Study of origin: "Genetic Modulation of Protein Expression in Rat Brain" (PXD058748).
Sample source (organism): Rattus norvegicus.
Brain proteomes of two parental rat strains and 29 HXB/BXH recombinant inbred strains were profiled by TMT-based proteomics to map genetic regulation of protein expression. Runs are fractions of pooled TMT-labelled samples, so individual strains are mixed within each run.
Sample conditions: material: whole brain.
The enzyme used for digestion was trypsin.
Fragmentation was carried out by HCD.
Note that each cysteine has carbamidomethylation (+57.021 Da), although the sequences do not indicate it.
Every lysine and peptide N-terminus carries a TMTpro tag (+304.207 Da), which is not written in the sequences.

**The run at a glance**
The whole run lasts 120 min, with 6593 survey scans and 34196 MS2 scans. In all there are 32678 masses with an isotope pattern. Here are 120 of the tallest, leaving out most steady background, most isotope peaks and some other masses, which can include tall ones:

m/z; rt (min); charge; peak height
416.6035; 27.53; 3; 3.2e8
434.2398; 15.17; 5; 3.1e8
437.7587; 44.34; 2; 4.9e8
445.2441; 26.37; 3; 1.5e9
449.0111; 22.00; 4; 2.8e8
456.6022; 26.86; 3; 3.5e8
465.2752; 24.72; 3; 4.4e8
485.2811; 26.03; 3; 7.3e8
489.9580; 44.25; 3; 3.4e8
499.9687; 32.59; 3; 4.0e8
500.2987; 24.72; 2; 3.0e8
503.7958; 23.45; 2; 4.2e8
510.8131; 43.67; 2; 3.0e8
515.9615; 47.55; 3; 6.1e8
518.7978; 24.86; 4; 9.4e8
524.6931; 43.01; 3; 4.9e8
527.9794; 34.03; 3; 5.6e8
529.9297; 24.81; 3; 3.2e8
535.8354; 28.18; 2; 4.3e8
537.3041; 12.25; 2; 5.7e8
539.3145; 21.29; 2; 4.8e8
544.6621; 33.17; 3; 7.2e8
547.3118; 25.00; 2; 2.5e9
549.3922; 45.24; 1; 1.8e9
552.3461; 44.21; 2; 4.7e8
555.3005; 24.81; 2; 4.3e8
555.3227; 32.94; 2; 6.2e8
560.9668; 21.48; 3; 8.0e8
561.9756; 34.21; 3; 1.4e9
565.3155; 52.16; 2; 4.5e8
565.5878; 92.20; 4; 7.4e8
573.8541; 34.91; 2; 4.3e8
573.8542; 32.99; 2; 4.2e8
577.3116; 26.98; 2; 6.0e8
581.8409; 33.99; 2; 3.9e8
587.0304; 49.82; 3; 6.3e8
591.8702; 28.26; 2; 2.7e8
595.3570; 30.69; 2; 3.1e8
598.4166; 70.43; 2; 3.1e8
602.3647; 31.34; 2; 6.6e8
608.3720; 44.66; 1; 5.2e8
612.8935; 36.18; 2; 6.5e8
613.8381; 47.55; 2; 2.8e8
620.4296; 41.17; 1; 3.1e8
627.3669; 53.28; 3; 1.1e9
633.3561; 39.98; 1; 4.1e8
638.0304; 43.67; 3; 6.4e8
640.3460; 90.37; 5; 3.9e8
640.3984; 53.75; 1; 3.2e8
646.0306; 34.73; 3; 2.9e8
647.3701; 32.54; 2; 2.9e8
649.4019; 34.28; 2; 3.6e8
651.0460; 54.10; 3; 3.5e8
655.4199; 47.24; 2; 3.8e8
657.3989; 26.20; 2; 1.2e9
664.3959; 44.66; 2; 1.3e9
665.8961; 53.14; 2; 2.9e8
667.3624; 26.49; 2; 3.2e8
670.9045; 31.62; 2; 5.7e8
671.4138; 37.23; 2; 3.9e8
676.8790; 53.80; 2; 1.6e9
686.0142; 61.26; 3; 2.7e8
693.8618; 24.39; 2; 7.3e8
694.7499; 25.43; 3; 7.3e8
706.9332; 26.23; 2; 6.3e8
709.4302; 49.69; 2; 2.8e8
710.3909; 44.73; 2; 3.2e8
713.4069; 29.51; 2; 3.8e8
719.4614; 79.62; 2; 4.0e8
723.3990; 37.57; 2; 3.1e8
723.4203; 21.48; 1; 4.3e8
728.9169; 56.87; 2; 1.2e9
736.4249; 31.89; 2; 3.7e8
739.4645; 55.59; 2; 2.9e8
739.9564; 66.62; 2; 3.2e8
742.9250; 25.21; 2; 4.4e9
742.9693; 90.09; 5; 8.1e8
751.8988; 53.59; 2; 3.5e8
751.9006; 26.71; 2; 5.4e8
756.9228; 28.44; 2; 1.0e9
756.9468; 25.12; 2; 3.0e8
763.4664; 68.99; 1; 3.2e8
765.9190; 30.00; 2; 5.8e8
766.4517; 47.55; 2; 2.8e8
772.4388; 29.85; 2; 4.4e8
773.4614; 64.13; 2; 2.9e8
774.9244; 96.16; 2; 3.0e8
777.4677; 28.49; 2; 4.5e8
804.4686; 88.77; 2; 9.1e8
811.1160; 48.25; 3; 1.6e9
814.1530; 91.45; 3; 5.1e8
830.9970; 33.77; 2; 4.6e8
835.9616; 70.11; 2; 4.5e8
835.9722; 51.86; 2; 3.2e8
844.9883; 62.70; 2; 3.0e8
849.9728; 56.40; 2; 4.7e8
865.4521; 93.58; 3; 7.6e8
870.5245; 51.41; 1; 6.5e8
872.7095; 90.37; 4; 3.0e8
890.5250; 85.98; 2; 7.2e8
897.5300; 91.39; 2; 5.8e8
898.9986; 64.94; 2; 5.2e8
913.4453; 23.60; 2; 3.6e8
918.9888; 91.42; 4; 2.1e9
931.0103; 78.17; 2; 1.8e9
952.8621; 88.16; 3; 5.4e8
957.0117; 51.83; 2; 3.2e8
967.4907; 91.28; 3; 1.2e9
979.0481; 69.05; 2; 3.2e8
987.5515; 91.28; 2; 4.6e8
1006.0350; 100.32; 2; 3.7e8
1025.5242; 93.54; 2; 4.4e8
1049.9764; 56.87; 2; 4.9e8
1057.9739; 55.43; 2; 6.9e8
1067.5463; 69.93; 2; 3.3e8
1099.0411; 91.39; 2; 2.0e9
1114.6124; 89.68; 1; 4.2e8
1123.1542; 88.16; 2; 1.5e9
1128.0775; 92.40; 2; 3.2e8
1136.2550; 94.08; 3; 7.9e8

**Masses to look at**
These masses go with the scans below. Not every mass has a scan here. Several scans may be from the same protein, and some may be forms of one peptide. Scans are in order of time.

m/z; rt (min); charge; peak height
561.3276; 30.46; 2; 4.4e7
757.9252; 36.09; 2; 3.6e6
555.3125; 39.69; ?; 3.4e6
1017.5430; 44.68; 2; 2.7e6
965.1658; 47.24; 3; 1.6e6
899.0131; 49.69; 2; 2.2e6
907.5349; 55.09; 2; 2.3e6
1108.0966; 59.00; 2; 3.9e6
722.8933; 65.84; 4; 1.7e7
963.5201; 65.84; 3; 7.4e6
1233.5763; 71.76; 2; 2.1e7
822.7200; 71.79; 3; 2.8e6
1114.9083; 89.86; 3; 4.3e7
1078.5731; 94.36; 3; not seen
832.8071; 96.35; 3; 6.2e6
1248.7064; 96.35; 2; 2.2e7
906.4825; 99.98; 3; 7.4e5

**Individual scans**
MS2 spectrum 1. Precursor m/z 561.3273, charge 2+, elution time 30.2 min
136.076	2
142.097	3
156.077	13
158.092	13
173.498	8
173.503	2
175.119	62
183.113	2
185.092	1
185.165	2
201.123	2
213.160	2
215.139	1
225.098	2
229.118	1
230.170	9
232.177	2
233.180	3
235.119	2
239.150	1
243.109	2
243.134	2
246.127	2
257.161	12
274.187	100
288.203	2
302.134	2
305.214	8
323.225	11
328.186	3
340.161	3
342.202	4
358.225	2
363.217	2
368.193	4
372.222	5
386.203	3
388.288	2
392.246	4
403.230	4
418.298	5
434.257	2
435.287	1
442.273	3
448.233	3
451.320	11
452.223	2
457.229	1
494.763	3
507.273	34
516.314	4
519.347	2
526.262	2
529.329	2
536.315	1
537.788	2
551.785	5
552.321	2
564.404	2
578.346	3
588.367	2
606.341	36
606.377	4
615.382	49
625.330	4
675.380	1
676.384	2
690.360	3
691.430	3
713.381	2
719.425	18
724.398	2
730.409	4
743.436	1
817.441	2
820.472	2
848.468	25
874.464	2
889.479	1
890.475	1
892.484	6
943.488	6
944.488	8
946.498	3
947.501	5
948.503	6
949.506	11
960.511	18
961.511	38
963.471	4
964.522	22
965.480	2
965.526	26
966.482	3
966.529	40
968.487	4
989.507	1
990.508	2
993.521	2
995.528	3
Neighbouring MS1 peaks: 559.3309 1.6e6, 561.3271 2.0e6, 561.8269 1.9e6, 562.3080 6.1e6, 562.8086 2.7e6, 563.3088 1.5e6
Peptide candidates:
#1 SDVIEVR: 98%
Source protein: Sushi domain containing 2 (Susd2, A0A0G2K0Q8)
Assigned peaks:
- 274.187: y2
- 175.119: y1
- 615.382: y5
- 606.341: b3
- 507.273: b2
- 848.468: b5
- 719.425: b4
- 158.092: y1-NH3
- 257.161: y2-NH3
- 305.214: cleaved tag
- 730.409: y6
- 516.314: y4
- 392.246: b1
- 342.202: int. VIE
- 403.230: y3
- 578.346: a3
- 386.203: y3-NH3
- 691.430: a4
- 328.186: int. DVI
- 201.123: int. EV-CO
- 243.134: int. IE
- 213.160: int. VI
- 820.472: a5
- 552.321: p-H2O^2
- 185.165: int. VI-CO
- 713.381: y6-NH3
- 229.118: int. EV
- 215.139: int. IE-CO
- 457.229: int. DVIE

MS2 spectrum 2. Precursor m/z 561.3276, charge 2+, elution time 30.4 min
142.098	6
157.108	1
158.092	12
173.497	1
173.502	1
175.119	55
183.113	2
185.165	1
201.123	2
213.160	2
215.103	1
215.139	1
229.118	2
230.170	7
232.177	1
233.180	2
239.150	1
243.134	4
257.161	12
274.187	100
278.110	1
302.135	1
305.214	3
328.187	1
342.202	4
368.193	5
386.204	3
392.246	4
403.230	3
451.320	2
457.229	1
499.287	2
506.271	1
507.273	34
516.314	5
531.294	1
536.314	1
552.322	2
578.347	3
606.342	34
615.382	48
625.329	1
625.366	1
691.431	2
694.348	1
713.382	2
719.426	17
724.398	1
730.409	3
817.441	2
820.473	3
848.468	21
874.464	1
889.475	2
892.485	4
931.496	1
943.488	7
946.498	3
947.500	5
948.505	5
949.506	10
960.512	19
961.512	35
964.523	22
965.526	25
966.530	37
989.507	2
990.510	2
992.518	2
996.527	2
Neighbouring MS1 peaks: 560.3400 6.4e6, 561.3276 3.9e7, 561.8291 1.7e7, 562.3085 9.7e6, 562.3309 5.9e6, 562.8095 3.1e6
Same precursor as scan 1 and at about the same time. Recurring here: scan 1's b4, b5, y1, y2, y3, y4, y5 and y6.
Peptide candidates:
#1 SDVIEVR: 99%
Source protein: Sushi domain containing 2 (Susd2, A0A0G2K0Q8)
Assigned peaks:
- 274.187: y2
- 175.119: y1
- 615.382: y5
- 507.273: b2
- 606.342: b3
- 848.468: b5
- 719.426: b4
- 257.161: y2-NH3
- 158.092: y1-NH3
- 516.314: y4
- 392.246: b1
- 243.134: int. IE
- 342.202: int. VIE
- 730.409: y6
- 403.230: y3
- 386.204: y3-NH3
- 820.473: a5
- 578.347: a3
- 305.214: cleaved tag
- 713.382: y6-NH3
- 691.431: a4
- 552.322: p-H2O^2
- 229.118: int. EV
- 499.287: y4-NH3
- 213.160: int. VI
- 201.123: int. EV-CO
- 185.165: int. VI-CO
- 157.108: y1-H2O
- 457.229: int. DVIE
- 328.187: int. DVI
- 215.103: int. DV
- 215.139: int. IE-CO

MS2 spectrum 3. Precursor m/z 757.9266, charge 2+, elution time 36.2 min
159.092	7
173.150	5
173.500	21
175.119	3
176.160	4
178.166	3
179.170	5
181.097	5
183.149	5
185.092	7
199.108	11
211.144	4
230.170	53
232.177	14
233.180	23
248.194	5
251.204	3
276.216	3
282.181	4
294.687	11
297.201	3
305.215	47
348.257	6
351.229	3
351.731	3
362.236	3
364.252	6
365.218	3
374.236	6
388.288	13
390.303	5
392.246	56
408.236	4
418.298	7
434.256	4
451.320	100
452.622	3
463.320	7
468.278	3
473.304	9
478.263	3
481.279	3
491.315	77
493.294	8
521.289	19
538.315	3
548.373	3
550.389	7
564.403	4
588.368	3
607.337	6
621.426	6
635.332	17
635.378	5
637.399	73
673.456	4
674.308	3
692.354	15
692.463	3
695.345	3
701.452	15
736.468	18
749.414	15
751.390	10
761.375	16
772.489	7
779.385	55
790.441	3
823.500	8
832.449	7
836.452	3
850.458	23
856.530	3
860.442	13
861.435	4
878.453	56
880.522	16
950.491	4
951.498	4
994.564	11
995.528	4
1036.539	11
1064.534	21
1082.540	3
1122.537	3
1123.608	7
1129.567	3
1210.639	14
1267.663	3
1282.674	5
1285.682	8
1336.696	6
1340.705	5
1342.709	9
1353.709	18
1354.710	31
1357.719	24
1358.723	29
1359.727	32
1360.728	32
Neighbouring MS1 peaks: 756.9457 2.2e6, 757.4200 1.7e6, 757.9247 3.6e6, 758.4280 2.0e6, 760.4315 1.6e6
Peptide candidates:
#1 SENGSVWK: 99%
Source protein: Ankyrin 1 (Ank1, A0A8I5ZJ94)
Assigned peaks:
- 451.320: y1
- 637.399: y2
- 392.246: b1
- 878.453: b6
- 779.385: b5
- 305.215: cleaved tag
- 850.458: a6
- 1064.534: b7
- 521.289: b2
- 736.468: y3
- 635.332: b3
- 880.522: y5
- 761.375: b5-H2O
- 692.354: b4
- 749.414: p-NH3^2
- 860.442: b6-H2O
- 1036.539: a7
- 994.564: y6
- 751.390: a5
- 493.294: a2
- 823.500: y4
- 159.092: imm W
- 1123.608: y7
- 364.252: a1
- 607.337: a3
- 861.435: b6-NH3

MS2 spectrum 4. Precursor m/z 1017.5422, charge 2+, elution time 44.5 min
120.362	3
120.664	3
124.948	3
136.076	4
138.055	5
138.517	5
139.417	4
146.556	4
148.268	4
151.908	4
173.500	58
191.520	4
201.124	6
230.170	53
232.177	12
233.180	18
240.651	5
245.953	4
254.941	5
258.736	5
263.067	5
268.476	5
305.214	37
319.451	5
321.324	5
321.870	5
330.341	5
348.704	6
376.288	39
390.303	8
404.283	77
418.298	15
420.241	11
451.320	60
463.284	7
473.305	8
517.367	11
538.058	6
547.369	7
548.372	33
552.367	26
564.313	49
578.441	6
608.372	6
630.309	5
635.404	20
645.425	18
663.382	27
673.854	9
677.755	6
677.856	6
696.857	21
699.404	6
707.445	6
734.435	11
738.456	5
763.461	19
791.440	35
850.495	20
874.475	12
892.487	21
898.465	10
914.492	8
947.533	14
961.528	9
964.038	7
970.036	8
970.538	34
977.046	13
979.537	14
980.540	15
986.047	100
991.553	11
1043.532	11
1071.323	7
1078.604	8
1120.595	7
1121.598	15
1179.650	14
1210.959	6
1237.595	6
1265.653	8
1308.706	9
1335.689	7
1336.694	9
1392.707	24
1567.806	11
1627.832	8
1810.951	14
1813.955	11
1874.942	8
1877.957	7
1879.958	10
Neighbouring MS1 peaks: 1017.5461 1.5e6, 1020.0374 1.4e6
Peptide candidates:
#1 VCVQTVESGAM[Oxidation]TK: 99%
Source protein: Isocitrate dehydrogenase [NADP], mitochondrial (Idh2, P56574)
Assigned peaks:
- 404.283: b1
- 451.320: y1
- 564.313: b2
- 376.288: a1
- 305.214: cleaved tag
- 791.440: b4
- 663.382: b3
- 552.367: y2
- 892.487: b5
- 850.495: y6-CH4SO
- 635.404: y3-CH4SO
- 763.461: y5-CH4SO
- 980.540: y7-CH4SO 13C
- 979.537: y7-CH4SO
- 1179.650: y9-CH4SO
- 874.475: b5-H2O
- 991.553: b6
- 1043.532: y7
- 1336.694: b10 13C
- 1078.604: y8-CH4SO
- 914.492: y6
- 1120.595: b7
- 1335.689: b10
- 699.404: y3

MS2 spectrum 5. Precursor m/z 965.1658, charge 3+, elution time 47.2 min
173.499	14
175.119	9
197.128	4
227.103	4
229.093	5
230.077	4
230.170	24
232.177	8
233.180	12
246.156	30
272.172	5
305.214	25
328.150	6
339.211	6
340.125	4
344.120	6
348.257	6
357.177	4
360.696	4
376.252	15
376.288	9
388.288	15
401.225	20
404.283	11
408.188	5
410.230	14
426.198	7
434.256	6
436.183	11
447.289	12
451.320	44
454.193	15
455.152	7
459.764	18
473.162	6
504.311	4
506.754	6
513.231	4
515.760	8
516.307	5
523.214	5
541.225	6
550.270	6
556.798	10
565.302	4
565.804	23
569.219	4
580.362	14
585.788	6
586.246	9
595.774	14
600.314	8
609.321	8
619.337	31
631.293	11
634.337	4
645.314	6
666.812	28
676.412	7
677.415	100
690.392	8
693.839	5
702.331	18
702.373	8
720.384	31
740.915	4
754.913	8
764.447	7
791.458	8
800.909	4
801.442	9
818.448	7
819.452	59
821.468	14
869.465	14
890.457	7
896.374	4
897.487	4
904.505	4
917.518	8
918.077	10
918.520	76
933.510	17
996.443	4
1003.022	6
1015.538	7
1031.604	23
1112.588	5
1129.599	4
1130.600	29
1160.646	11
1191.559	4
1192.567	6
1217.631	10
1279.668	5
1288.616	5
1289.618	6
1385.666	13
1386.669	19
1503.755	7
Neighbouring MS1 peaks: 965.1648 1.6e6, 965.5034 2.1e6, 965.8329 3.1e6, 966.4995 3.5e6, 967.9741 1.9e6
Peptide candidates:
#1 VQENDGKEPPPVVNYEEDAR: 90%
Source protein: Tyrosine-protein kinase Fer (Fer, P09760)
Assigned peaks:
- 246.156: y2
- 305.214: cleaved tag
- 1386.669: y12 13C
- 1385.666: y12
- 404.283: b1
- 175.119: y1
- 376.288: a1
- 754.913: b8^2
- 690.392: b7^2
- 890.457: b5
- 1289.618: y11 13C
- 1192.567: y10 13C
- 1288.616: y11
- 896.374: y7
- 1191.559: y10
- 1129.599: b15-NH3^2

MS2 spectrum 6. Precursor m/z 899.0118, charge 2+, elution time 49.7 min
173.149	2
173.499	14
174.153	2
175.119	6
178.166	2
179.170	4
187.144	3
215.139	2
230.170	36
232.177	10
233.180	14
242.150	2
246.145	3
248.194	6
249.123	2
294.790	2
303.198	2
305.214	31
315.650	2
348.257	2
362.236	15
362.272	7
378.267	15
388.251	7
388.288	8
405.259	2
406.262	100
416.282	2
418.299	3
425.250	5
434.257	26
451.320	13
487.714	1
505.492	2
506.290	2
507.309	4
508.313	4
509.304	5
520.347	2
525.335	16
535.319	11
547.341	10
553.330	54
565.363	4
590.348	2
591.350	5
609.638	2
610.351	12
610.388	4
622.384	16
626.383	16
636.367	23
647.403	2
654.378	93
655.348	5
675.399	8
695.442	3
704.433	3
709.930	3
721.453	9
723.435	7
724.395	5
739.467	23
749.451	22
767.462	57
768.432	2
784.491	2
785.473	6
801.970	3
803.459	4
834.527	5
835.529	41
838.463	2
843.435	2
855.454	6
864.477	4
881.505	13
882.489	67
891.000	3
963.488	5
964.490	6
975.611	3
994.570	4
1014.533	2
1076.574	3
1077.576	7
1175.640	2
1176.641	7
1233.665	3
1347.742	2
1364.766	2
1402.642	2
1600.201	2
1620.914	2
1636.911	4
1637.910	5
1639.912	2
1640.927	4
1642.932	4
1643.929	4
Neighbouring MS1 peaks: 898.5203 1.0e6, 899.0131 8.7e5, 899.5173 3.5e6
Peptide candidates:
#1 EIQQCLVGNK: 99%
Source protein: Sorting nexin 25 (Snx25, A0A8I5ZS17)
Assigned peaks:
- 406.262: a1
- 305.214: cleaved tag
- 434.257: b1
- 622.384: y3
- 451.320: y1
- 547.341: b2
- 721.453: y4
- 675.399: b3
- 964.490: b5 13C
- 963.488: b5
- 803.459: b4
- 565.363: y2
- 994.570: y6
- 1076.574: b6
- 1233.665: y8-NH3
- 1175.640: b7
- 647.403: a3

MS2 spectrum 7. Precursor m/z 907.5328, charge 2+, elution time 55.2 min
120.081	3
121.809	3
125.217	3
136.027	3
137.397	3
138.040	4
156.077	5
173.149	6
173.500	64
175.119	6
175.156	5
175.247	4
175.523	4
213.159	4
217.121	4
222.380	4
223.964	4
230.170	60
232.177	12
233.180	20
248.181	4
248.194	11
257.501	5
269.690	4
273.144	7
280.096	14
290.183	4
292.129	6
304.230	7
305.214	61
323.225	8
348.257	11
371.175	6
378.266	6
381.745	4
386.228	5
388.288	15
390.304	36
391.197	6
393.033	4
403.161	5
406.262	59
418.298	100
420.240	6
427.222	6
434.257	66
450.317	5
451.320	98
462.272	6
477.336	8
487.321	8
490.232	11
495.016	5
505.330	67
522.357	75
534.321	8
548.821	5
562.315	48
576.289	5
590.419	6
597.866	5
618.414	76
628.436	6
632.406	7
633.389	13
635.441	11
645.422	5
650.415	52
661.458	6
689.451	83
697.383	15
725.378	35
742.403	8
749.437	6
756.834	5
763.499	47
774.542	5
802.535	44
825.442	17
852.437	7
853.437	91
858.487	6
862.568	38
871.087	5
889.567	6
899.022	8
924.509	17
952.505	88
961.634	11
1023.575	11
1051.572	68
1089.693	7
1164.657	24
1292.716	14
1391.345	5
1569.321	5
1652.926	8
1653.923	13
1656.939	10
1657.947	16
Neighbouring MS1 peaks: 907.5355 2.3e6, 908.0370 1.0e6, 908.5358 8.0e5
Peptide candidates:
#1 EQYQVVIQAK: 99%
Source protein: Cadherin-6 (Cdh6, P55280)
Assigned peaks:
- 451.320: y1
- 853.437: b4
- 952.505: b5
- 522.357: y2
- 1051.572: b6
- 505.330: y2-NH3
- 434.257: b1
- 305.214: cleaved tag
- 406.262: a1
- 650.415: y3
- 562.315: b2
- 763.499: y4
- 862.568: y5
- 725.378: b3
- 1164.657: b7
- 924.509: a5
- 825.442: a4
- 697.383: a3
- 1292.716: b8
- 633.389: y3-NH3
- 961.634: y6
- 1023.575: a6
- 899.022: p-NH3^2
- 534.321: a2
- 632.406: y3-H2O
- 1089.693: y7
- 292.129: int. QY
- 391.197: int. YQV
- 213.159: int. VI

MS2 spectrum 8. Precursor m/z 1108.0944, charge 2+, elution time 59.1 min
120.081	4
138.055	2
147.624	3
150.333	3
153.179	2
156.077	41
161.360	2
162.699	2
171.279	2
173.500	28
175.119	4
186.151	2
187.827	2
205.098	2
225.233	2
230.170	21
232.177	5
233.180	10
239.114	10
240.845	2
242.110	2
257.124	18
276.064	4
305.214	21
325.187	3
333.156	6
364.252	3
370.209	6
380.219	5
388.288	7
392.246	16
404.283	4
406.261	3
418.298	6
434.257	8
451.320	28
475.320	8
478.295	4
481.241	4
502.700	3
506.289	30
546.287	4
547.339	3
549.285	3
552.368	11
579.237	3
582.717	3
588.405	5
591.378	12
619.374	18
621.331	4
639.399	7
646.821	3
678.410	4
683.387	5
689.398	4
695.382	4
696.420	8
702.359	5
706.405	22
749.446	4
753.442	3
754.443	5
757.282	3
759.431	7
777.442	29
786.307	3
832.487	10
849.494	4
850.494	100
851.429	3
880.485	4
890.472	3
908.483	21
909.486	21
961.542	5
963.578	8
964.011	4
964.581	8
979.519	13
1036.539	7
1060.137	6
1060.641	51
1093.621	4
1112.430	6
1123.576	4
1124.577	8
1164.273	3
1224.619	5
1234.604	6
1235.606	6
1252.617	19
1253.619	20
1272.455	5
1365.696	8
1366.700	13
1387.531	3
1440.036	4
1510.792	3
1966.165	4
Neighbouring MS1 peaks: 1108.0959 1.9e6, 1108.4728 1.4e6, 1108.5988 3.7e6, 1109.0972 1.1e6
Peptide candidates:
#1 SNLSAMAGSEIPGGSTK: 99%
Source protein: Tight junction protein 2 (Tjp2, A0ABK0LFN1)
Assigned peaks:
- 850.494: y6
- 506.289: b2
- 777.442: b5
- 451.320: y1
- 706.405: b4
- 305.214: cleaved tag
- 909.486: b6 13C
- 908.483: b6
- 1253.619: b10 13C
- 1252.617: b10
- 619.374: b3
- 392.246: b1
- 1366.700: b11 13C
- 979.519: b7
- 591.378: a3
- 552.368: y2
- 832.487: y6-H2O
- 1365.696: b11
- 696.420: y4
- 963.578: y7
- 964.581: y7 13C
- 1036.539: b8
- 759.431: b5-H2O
- 639.399: y3
- 1235.606: b10-H2O 13C
- 1234.604: b10-H2O
- 1224.619: a10
- 478.295: a2
- 880.485: a6
- 678.410: y4-H2O
- 749.446: a5
- 1123.576: b9
- 890.472: b6-H2O
- 753.442: y5
- 364.252: a1
- 325.187: int. IPGG

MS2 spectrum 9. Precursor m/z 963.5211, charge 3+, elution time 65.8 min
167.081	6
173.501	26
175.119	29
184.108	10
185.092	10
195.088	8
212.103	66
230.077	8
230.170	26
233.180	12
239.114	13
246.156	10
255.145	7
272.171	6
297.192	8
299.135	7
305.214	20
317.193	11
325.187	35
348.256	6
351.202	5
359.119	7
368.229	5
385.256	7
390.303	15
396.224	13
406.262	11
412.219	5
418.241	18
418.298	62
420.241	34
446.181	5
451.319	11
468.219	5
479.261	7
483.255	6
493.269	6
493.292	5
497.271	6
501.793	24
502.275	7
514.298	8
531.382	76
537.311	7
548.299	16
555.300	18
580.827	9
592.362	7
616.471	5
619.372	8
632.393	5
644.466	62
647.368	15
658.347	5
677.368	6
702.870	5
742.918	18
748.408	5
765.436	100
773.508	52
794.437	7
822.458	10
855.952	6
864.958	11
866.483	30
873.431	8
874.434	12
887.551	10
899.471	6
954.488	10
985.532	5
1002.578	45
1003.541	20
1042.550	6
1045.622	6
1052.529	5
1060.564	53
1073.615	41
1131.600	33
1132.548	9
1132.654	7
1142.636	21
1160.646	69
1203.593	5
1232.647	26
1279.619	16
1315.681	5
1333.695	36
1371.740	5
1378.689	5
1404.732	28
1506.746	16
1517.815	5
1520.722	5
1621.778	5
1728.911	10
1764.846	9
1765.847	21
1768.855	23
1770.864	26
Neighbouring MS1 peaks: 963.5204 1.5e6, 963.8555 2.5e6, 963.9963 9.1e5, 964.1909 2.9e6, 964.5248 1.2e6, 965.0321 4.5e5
Peptide candidates:
#1 LLLENDASPNLATTAGHTPLHTAAR: 99%
Source protein: Ankyrin 1 (Ank1, A0A8I5ZJ94)
Assigned peaks:
- 765.436: y7
- 531.382: b2
- 1160.646: b8
- 212.103: int. PN
- 418.298: b1
- 644.466: b3
- 1060.564: y10
- 773.508: b4
- 1002.578: b6
- 1073.615: b7
- 1333.695: y13
- 325.187: int. PNL
- 1131.600: y11
- 866.483: y8
- 175.119: y1
- 1404.732: y14
- 1232.647: y12
- 1142.636: b8-H2O
- 1003.541: y9
- 305.214: cleaved tag
- 418.241: y4
- 555.300: y5
- 390.303: a1
- 396.224: int. PNLA
- 239.114: int. HT
- 864.958: y17^2
- 317.193: y3
- 1728.911: y17
- 185.092: int. SP
- 184.108: int. PN-CO
- 887.551: b5
- 246.156: y2
- 195.088: int. GH
- 230.077: int. ND
- 502.275: y9^2
- 1132.654: a8
- 359.119: int. END
- 299.135: int. SPN
- 167.081: int. SP-H2O
- 1042.550: y10-H2O
- 497.271: int. PNLAT
- 899.471: y18-H2O^2
- 855.952: y17-H2O^2
- 1045.622: a7
- 493.269: y9-H2O^2
- 702.870: y14^2
- 412.219: int. SPNL
- 1315.681: y13-H2O
- 748.408: y7-NH3
- 658.347: y13-H2O^2
- 985.532: y9-H2O
- 1517.815: y15
- 1371.740: b10
- 616.471: a3
Probable co-eluting peptide: DQVFGSNLANLCQR (2+), giving b2 548.299, b3 647.368, b4 794.437, b7 1052.529, y10 1132.548, y11 1279.619, y12 1378.689, y13 1506.746

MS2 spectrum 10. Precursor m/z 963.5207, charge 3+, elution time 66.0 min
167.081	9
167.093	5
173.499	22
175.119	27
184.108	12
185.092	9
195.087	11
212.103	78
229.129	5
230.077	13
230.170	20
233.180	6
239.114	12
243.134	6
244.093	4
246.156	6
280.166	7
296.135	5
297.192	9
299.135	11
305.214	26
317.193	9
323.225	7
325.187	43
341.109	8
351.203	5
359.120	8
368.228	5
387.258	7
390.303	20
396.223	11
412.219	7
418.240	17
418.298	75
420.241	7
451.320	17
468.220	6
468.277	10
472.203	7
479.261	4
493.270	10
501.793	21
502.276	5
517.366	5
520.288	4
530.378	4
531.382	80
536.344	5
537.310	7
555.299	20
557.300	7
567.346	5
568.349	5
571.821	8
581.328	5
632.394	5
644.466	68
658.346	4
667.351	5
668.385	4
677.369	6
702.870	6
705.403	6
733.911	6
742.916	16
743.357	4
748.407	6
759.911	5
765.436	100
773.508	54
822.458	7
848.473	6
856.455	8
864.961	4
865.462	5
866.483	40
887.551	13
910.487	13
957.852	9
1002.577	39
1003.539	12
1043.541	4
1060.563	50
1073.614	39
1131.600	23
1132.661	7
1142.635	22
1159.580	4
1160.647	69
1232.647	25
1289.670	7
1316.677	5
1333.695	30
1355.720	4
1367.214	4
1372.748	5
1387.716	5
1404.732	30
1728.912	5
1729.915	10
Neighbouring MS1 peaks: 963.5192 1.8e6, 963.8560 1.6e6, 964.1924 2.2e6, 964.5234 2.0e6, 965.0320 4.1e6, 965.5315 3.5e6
The same precursor as scan 9 and at about the same time. Shared peaks include scan 9's y10, y11, y12, y13, y14, y14^2, y17 and y17^2.
Peptide candidates:
#1 LLLENDASPNLATTAGHTPLHTAAR: 99%
Source protein: Ankyrin 1 (Ank1, A0A8I5ZJ94)
Assigned peaks:
- 765.436: y7
- 531.382: b2
- 212.103: int. PN
- 418.298: b1
- 1160.647: b8
- 644.466: b3
- 773.508: b4
- 1060.563: y10
- 325.187: int. PNL
- 866.483: y8
- 1073.614: b7
- 1002.577: b6
- 1333.695: y13
- 1404.732: y14
- 175.119: y1
- 305.214: cleaved tag
- 1232.647: y12
- 1131.600: y11
- 1142.635: b8-H2O
- 555.299: y5
- 390.303: a1
- 418.240: y4
- 887.551: b5
- 230.077: int. ND
- 184.108: int. PN-CO
- 239.114: int. HT
- 1003.539: y9
- 195.087: int. GH
- 299.135: int. SPN
- 396.223: int. PNLA
- 1729.915: y17 13C
- 493.270: y9-H2O^2
- 167.081: int. SP-H2O
- 185.092: int. SP
- 317.193: y3
- 957.852: p-NH3^3
- 359.120: int. END
- 341.109: int. END-H2O
- 412.219: int. SPNL
- 557.300: y11-H2O^2
- 472.203: int. LEND
- 246.156: y2
- 702.870: y14^2
- 243.134: int. LE
- 748.407: y7-NH3
- 848.473: y8-H2O
- 667.351: y13^2
- 1728.912: y17
- 296.135: int. GHT
- 502.276: y9^2
- 865.462: y17^2 13C
- 229.129: y2-NH3
- 1316.677: y13-NH3
- 1387.716: y14-NH3
- 167.093: int. GH-CO
- 244.093: int. EN
- 658.346: y13-H2O^2
- 520.288: int. PLHTA
- 1043.541: y10-NH3
- 864.961: y17^2
- 668.385: y6

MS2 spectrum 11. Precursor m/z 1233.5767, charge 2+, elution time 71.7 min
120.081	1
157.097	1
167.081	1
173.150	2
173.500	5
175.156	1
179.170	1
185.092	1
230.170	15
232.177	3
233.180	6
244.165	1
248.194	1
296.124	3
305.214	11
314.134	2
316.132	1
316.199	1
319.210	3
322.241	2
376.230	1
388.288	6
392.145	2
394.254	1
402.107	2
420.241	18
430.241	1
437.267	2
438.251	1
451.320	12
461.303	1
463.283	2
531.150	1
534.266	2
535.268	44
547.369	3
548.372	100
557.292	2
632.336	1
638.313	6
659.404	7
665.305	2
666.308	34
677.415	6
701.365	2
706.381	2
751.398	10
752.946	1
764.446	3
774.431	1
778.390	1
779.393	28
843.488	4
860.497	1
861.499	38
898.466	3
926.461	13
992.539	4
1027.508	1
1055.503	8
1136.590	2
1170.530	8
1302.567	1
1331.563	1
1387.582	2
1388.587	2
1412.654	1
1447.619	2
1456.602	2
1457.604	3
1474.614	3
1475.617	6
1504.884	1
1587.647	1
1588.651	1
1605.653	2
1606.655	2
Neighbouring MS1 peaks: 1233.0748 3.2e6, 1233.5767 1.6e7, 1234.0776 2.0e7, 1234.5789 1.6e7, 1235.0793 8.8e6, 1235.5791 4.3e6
Peptide candidates:
#1 DDMIFEDCGSMPSEPK: 99%
Source protein: Sodium/potassium-transporting ATPase subunit beta-1 (Atp1b1, P07340)
Assigned peaks:
- 548.372: y2
- 535.268: b2
- 861.499: y5
- 666.308: b3
- 779.393: b4
- 420.241: b1
- 926.461: b5
- 451.320: y1
- 305.214: cleaved tag
- 751.398: a4
- 1055.503: b6
- 1170.530: b7
- 659.404: y3-H2O
- 677.415: y3
- 638.313: a3
- 992.539: y6
- 843.488: y5-H2O
- 764.446: y4
- 1457.604: b10-H2O 13C
- 1474.614: b10
- 296.124: int. PSE-H2O
- 898.466: a5
- 314.134: int. PSE
- 1606.655: b11 13C
- 1456.602: b10-H2O
- 1388.587: b9 13C
- 392.145: int. FED
- 1136.590: y8
- 1605.653: b11
- 1387.582: b9
- 120.081: imm F
- 167.081: int. PS-H2O
- 1588.651: b11-H2O 13C
- 1587.647: b11-H2O
- 1027.508: a6
- 185.092: int. PS
- 157.097: int. PS-CO
- 316.132: int. SMP

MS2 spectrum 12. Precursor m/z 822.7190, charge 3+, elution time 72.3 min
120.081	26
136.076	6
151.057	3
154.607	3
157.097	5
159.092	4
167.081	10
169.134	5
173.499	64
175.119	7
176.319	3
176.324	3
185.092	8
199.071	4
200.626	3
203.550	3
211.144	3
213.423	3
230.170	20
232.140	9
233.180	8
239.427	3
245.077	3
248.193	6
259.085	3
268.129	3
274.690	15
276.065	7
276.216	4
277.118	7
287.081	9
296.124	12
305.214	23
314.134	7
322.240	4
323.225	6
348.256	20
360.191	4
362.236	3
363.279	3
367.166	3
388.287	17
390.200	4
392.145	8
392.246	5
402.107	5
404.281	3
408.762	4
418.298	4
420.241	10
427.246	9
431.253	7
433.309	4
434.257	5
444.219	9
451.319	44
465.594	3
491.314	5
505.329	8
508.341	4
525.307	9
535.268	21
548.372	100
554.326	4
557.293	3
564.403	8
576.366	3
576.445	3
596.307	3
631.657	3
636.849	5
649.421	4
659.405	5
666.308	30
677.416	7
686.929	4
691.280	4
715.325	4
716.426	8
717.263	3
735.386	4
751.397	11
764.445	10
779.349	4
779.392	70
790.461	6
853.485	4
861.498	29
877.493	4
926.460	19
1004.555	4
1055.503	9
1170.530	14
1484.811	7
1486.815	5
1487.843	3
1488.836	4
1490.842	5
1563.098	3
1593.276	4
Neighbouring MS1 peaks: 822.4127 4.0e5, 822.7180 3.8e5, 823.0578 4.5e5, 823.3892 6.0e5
The same neutral mass as scan 11, in a different charge state. Recurring here: that scan's b5, b6, b7, y1, y2, y3, y4 and y5.
Peptide candidates:
#1 DDMIFEDCGSMPSEPK: 99%
Source protein: Sodium/potassium-transporting ATPase subunit beta-1 (Atp1b1, P07340)
Assigned peaks:
- 548.372: y2
- 779.392: b4
- 451.319: y1
- 666.308: b3
- 861.498: y5
- 120.081: imm F
- 305.214: cleaved tag
- 535.268: b2
- 926.460: b5
- 274.690: y2^2
- 1170.530: b7
- 296.124: int. PSE-H2O
- 751.397: a4
- 420.241: b1
- 167.081: int. PS-H2O
- 764.445: y4
- 1055.503: b6
- 392.145: int. FED
- 185.092: int. PS
- 431.253: y5^2
- 314.134: int. PSE
- 677.416: y3
- 276.065: int. DC
- 277.118: int. FE
- 157.097: int. PS-CO
- 659.405: y3-H2O
- 392.246: a1
- 433.309: y1-H2O
- 390.200: int. IFE
- 245.077: int. ED

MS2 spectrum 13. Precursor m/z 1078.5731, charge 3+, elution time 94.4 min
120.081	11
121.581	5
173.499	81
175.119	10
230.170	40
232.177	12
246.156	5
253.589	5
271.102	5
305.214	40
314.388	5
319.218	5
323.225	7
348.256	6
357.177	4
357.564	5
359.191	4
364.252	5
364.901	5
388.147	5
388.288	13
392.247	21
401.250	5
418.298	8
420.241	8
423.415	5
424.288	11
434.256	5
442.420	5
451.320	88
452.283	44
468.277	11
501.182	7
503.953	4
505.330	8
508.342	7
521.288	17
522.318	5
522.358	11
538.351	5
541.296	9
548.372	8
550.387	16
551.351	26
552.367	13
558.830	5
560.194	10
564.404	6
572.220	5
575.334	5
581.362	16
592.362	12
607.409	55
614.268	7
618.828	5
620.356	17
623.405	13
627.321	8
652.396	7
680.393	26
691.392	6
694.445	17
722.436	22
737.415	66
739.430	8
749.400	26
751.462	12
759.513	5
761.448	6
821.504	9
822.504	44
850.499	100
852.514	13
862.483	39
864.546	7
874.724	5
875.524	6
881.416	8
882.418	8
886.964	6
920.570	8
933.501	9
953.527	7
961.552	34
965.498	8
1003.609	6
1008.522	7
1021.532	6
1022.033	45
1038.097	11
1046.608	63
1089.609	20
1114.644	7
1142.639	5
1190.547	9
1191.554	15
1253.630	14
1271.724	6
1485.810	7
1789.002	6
Peptide candidates:
#1 YILSGDGAGDLFIINENTGDIQATK: 90%
Source protein: Cadherin-6 (Cdh6, P55280)
Assigned peaks:
- 451.320: y1
- 305.214: cleaved tag
- 694.445: b3
- 581.362: b2
- 1253.630: b10
- 552.367: y2
- 623.405: y3
- 751.462: y4
- 120.081: imm F
- 468.277: b1
- 864.546: y5
- 953.527: b6

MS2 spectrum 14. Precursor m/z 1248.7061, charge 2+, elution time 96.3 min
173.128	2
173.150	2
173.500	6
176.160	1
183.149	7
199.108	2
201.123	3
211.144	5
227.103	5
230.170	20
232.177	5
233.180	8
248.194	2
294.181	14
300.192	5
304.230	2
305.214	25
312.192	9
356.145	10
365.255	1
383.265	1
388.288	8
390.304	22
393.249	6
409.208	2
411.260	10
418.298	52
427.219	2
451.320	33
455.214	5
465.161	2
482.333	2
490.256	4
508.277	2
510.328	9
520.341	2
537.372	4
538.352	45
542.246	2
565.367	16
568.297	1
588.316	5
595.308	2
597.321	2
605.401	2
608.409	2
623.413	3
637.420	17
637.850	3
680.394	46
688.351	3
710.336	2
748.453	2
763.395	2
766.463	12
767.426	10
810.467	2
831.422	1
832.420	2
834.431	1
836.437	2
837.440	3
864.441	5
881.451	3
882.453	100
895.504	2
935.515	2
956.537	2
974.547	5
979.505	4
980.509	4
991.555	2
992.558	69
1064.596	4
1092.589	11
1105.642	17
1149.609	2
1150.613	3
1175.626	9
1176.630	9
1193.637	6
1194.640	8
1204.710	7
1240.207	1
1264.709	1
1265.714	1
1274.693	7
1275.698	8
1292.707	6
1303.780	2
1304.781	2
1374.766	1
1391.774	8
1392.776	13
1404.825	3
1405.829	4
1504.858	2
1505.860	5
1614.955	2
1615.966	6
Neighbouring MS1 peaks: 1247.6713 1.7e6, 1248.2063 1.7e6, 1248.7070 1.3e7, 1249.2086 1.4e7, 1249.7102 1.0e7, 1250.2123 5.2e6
Peptide candidates:
#1 LFDSDPITVVLPEEVSK: 99%
Source protein: Clusterin (Clu, P05371)
Assigned peaks:
- 882.453: b5
- 992.558: y6
- 418.298: b1
- 680.394: b3
- 538.352: y2
- 451.320: y1
- 305.214: cleaved tag
- 390.304: a1
- 637.420: y3
- 1105.642: y7
- 565.367: b2
- 294.181: int. PIT-H2O
- 1392.776: b10 13C
- 766.463: y4
- 1092.589: b7
- 356.145: int. PEE
- 767.426: b4
- 411.260: int. PITV
- 510.328: int. PITVV
- 312.192: int. PIT
- 1176.630: b8-H2O 13C
- 1175.626: b8-H2O
- 1194.640: b8 13C
- 1391.774: b10
- 1275.698: b9-H2O 13C
- 1204.710: y8
- 183.149: int. PI-CO
- 1274.693: b9-H2O
- 1193.637: b8
- 1292.707: b9
- 864.441: b5-H2O
- 455.214: int. PEEV
- 974.547: y6-H2O
- 211.144: int. PI
- 227.103: int. PE
- 300.192: int. TVV
- 1405.829: y10 13C
- 980.509: b6 13C
- 1064.596: a7
- 979.505: b6
- 537.372: a2
- 201.123: int. TV
- 1404.825: y10
- 623.413: int. PITVVL
- 1304.781: y9 13C
- 427.219: int. DPIT
- 895.504: y5
- 748.453: y4-H2O
- 1504.858: b11
- 1303.780: y9
- 465.161: int. FDSD
- 542.246: int. PEEVS
- 520.341: y2-H2O
- 173.128: int. TV-CO
- 199.108: int. PE-CO
- 1614.955: y12
- 1265.714: a9 13C
- 1264.709: a9

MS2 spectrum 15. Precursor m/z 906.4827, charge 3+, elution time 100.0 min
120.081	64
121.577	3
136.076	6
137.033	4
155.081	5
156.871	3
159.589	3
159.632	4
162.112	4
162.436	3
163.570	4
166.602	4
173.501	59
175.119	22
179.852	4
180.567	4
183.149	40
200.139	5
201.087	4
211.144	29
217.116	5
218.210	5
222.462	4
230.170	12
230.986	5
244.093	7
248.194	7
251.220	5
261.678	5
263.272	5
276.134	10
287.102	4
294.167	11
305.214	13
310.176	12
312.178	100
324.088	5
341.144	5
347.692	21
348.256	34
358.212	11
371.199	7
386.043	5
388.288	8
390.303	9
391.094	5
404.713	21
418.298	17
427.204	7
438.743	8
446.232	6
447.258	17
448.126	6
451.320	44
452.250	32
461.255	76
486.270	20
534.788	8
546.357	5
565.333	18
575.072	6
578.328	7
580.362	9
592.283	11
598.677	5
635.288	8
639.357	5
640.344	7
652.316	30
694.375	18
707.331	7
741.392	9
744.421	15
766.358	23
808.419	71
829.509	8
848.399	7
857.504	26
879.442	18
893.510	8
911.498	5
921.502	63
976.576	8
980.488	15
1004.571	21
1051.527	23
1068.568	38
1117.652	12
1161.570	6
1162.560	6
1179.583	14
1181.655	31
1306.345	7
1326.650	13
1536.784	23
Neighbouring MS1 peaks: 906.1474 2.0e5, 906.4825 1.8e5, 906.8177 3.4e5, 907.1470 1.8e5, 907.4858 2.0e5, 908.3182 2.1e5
Peptide candidates:
#1 M[Oxidation]LENIFLPLFQATINPQDHR: 99%
Source protein: AMP deaminase 3 (Ampd3, O09178)
Assigned peaks:
- 312.178: y2
- 808.419: b4
- 120.081: imm F
- 921.502: b5
- 183.149: int. LP-CO
- 1068.568: b6
- 452.250: b1
- 1181.655: b7
- 652.316: y5
- 211.144: int. LP
- 857.504: b5-CH4SO
- 1536.784: y13
- 766.358: y6
- 1051.527: y9
- 175.119: y1
- 1004.571: b6-CH4SO
- 486.270: int. PLFQ
- 694.375: b3
- 565.333: b2
- 879.442: y7
- 744.421: b4-CH4SO
- 980.488: y8
- 1179.583: y10
- 1326.650: y11
- 305.214: cleaved tag
- 1117.652: b7-CH4SO
- 358.212: int. FLP
- 294.167: y2-H2O
- 276.134: int. FQ
- 635.288: y5-NH3
- 893.510: a5
- 244.093: int. EN
- 427.204: y3
- 1162.560: y10-NH3
- 1161.570: y10-H2O
- 341.144: int. PQD

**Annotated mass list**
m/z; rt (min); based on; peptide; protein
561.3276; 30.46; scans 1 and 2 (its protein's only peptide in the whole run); SDVIEVR; Susd2 (rests on one peptide)
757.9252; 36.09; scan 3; SENGSVWK; Ank1
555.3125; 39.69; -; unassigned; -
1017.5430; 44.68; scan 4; VCVQTVESGAM[Oxidation]TK; Idh2
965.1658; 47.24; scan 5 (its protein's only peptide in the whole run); VQENDGKEPPPVVNYEEDAR; Fer (rests on one peptide)
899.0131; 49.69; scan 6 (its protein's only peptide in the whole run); EIQQCLVGNK; Snx25 (rests on one peptide)
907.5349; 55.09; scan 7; EQYQVVIQAK; Cdh6
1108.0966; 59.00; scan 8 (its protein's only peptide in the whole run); SNLSAMAGSEIPGGSTK; Tjp2 (rests on one peptide)
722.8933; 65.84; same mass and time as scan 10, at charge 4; LLLENDASPNLATTAGHTPLHTAAR; Ank1
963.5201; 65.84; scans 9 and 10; LLLENDASPNLATTAGHTPLHTAAR; Ank1
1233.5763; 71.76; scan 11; DDMIFEDCGSMPSEPK; Atp1b1
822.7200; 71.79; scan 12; DDMIFEDCGSMPSEPK; Atp1b1
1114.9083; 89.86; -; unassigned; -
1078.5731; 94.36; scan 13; YILSGDGAGDLFIINENTGDIQATK; Cdh6
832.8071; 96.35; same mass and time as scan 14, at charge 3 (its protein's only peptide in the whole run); LFDSDPITVVLPEEVSK; Clu (rests on one peptide)
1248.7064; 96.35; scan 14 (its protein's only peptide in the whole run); LFDSDPITVVLPEEVSK; Clu (rests on one peptide)
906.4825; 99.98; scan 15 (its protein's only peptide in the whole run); M[Oxidation]LENIFLPLFQATINPQDHR; Ampd3 (rests on one peptide)

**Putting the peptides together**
- Scans 3, 9 and 10: 2 peptides of Ankyrin 1 (Ank1, A0A8I5ZJ94). These scans cover residues 521-545 and 1052-1059 of its 1908 residues.
- Scans 7 and 13: 2 peptides of Cadherin-6 (Cdh6, P55280). These scans cover residues 90-114 and 230-239 of its 789 residues.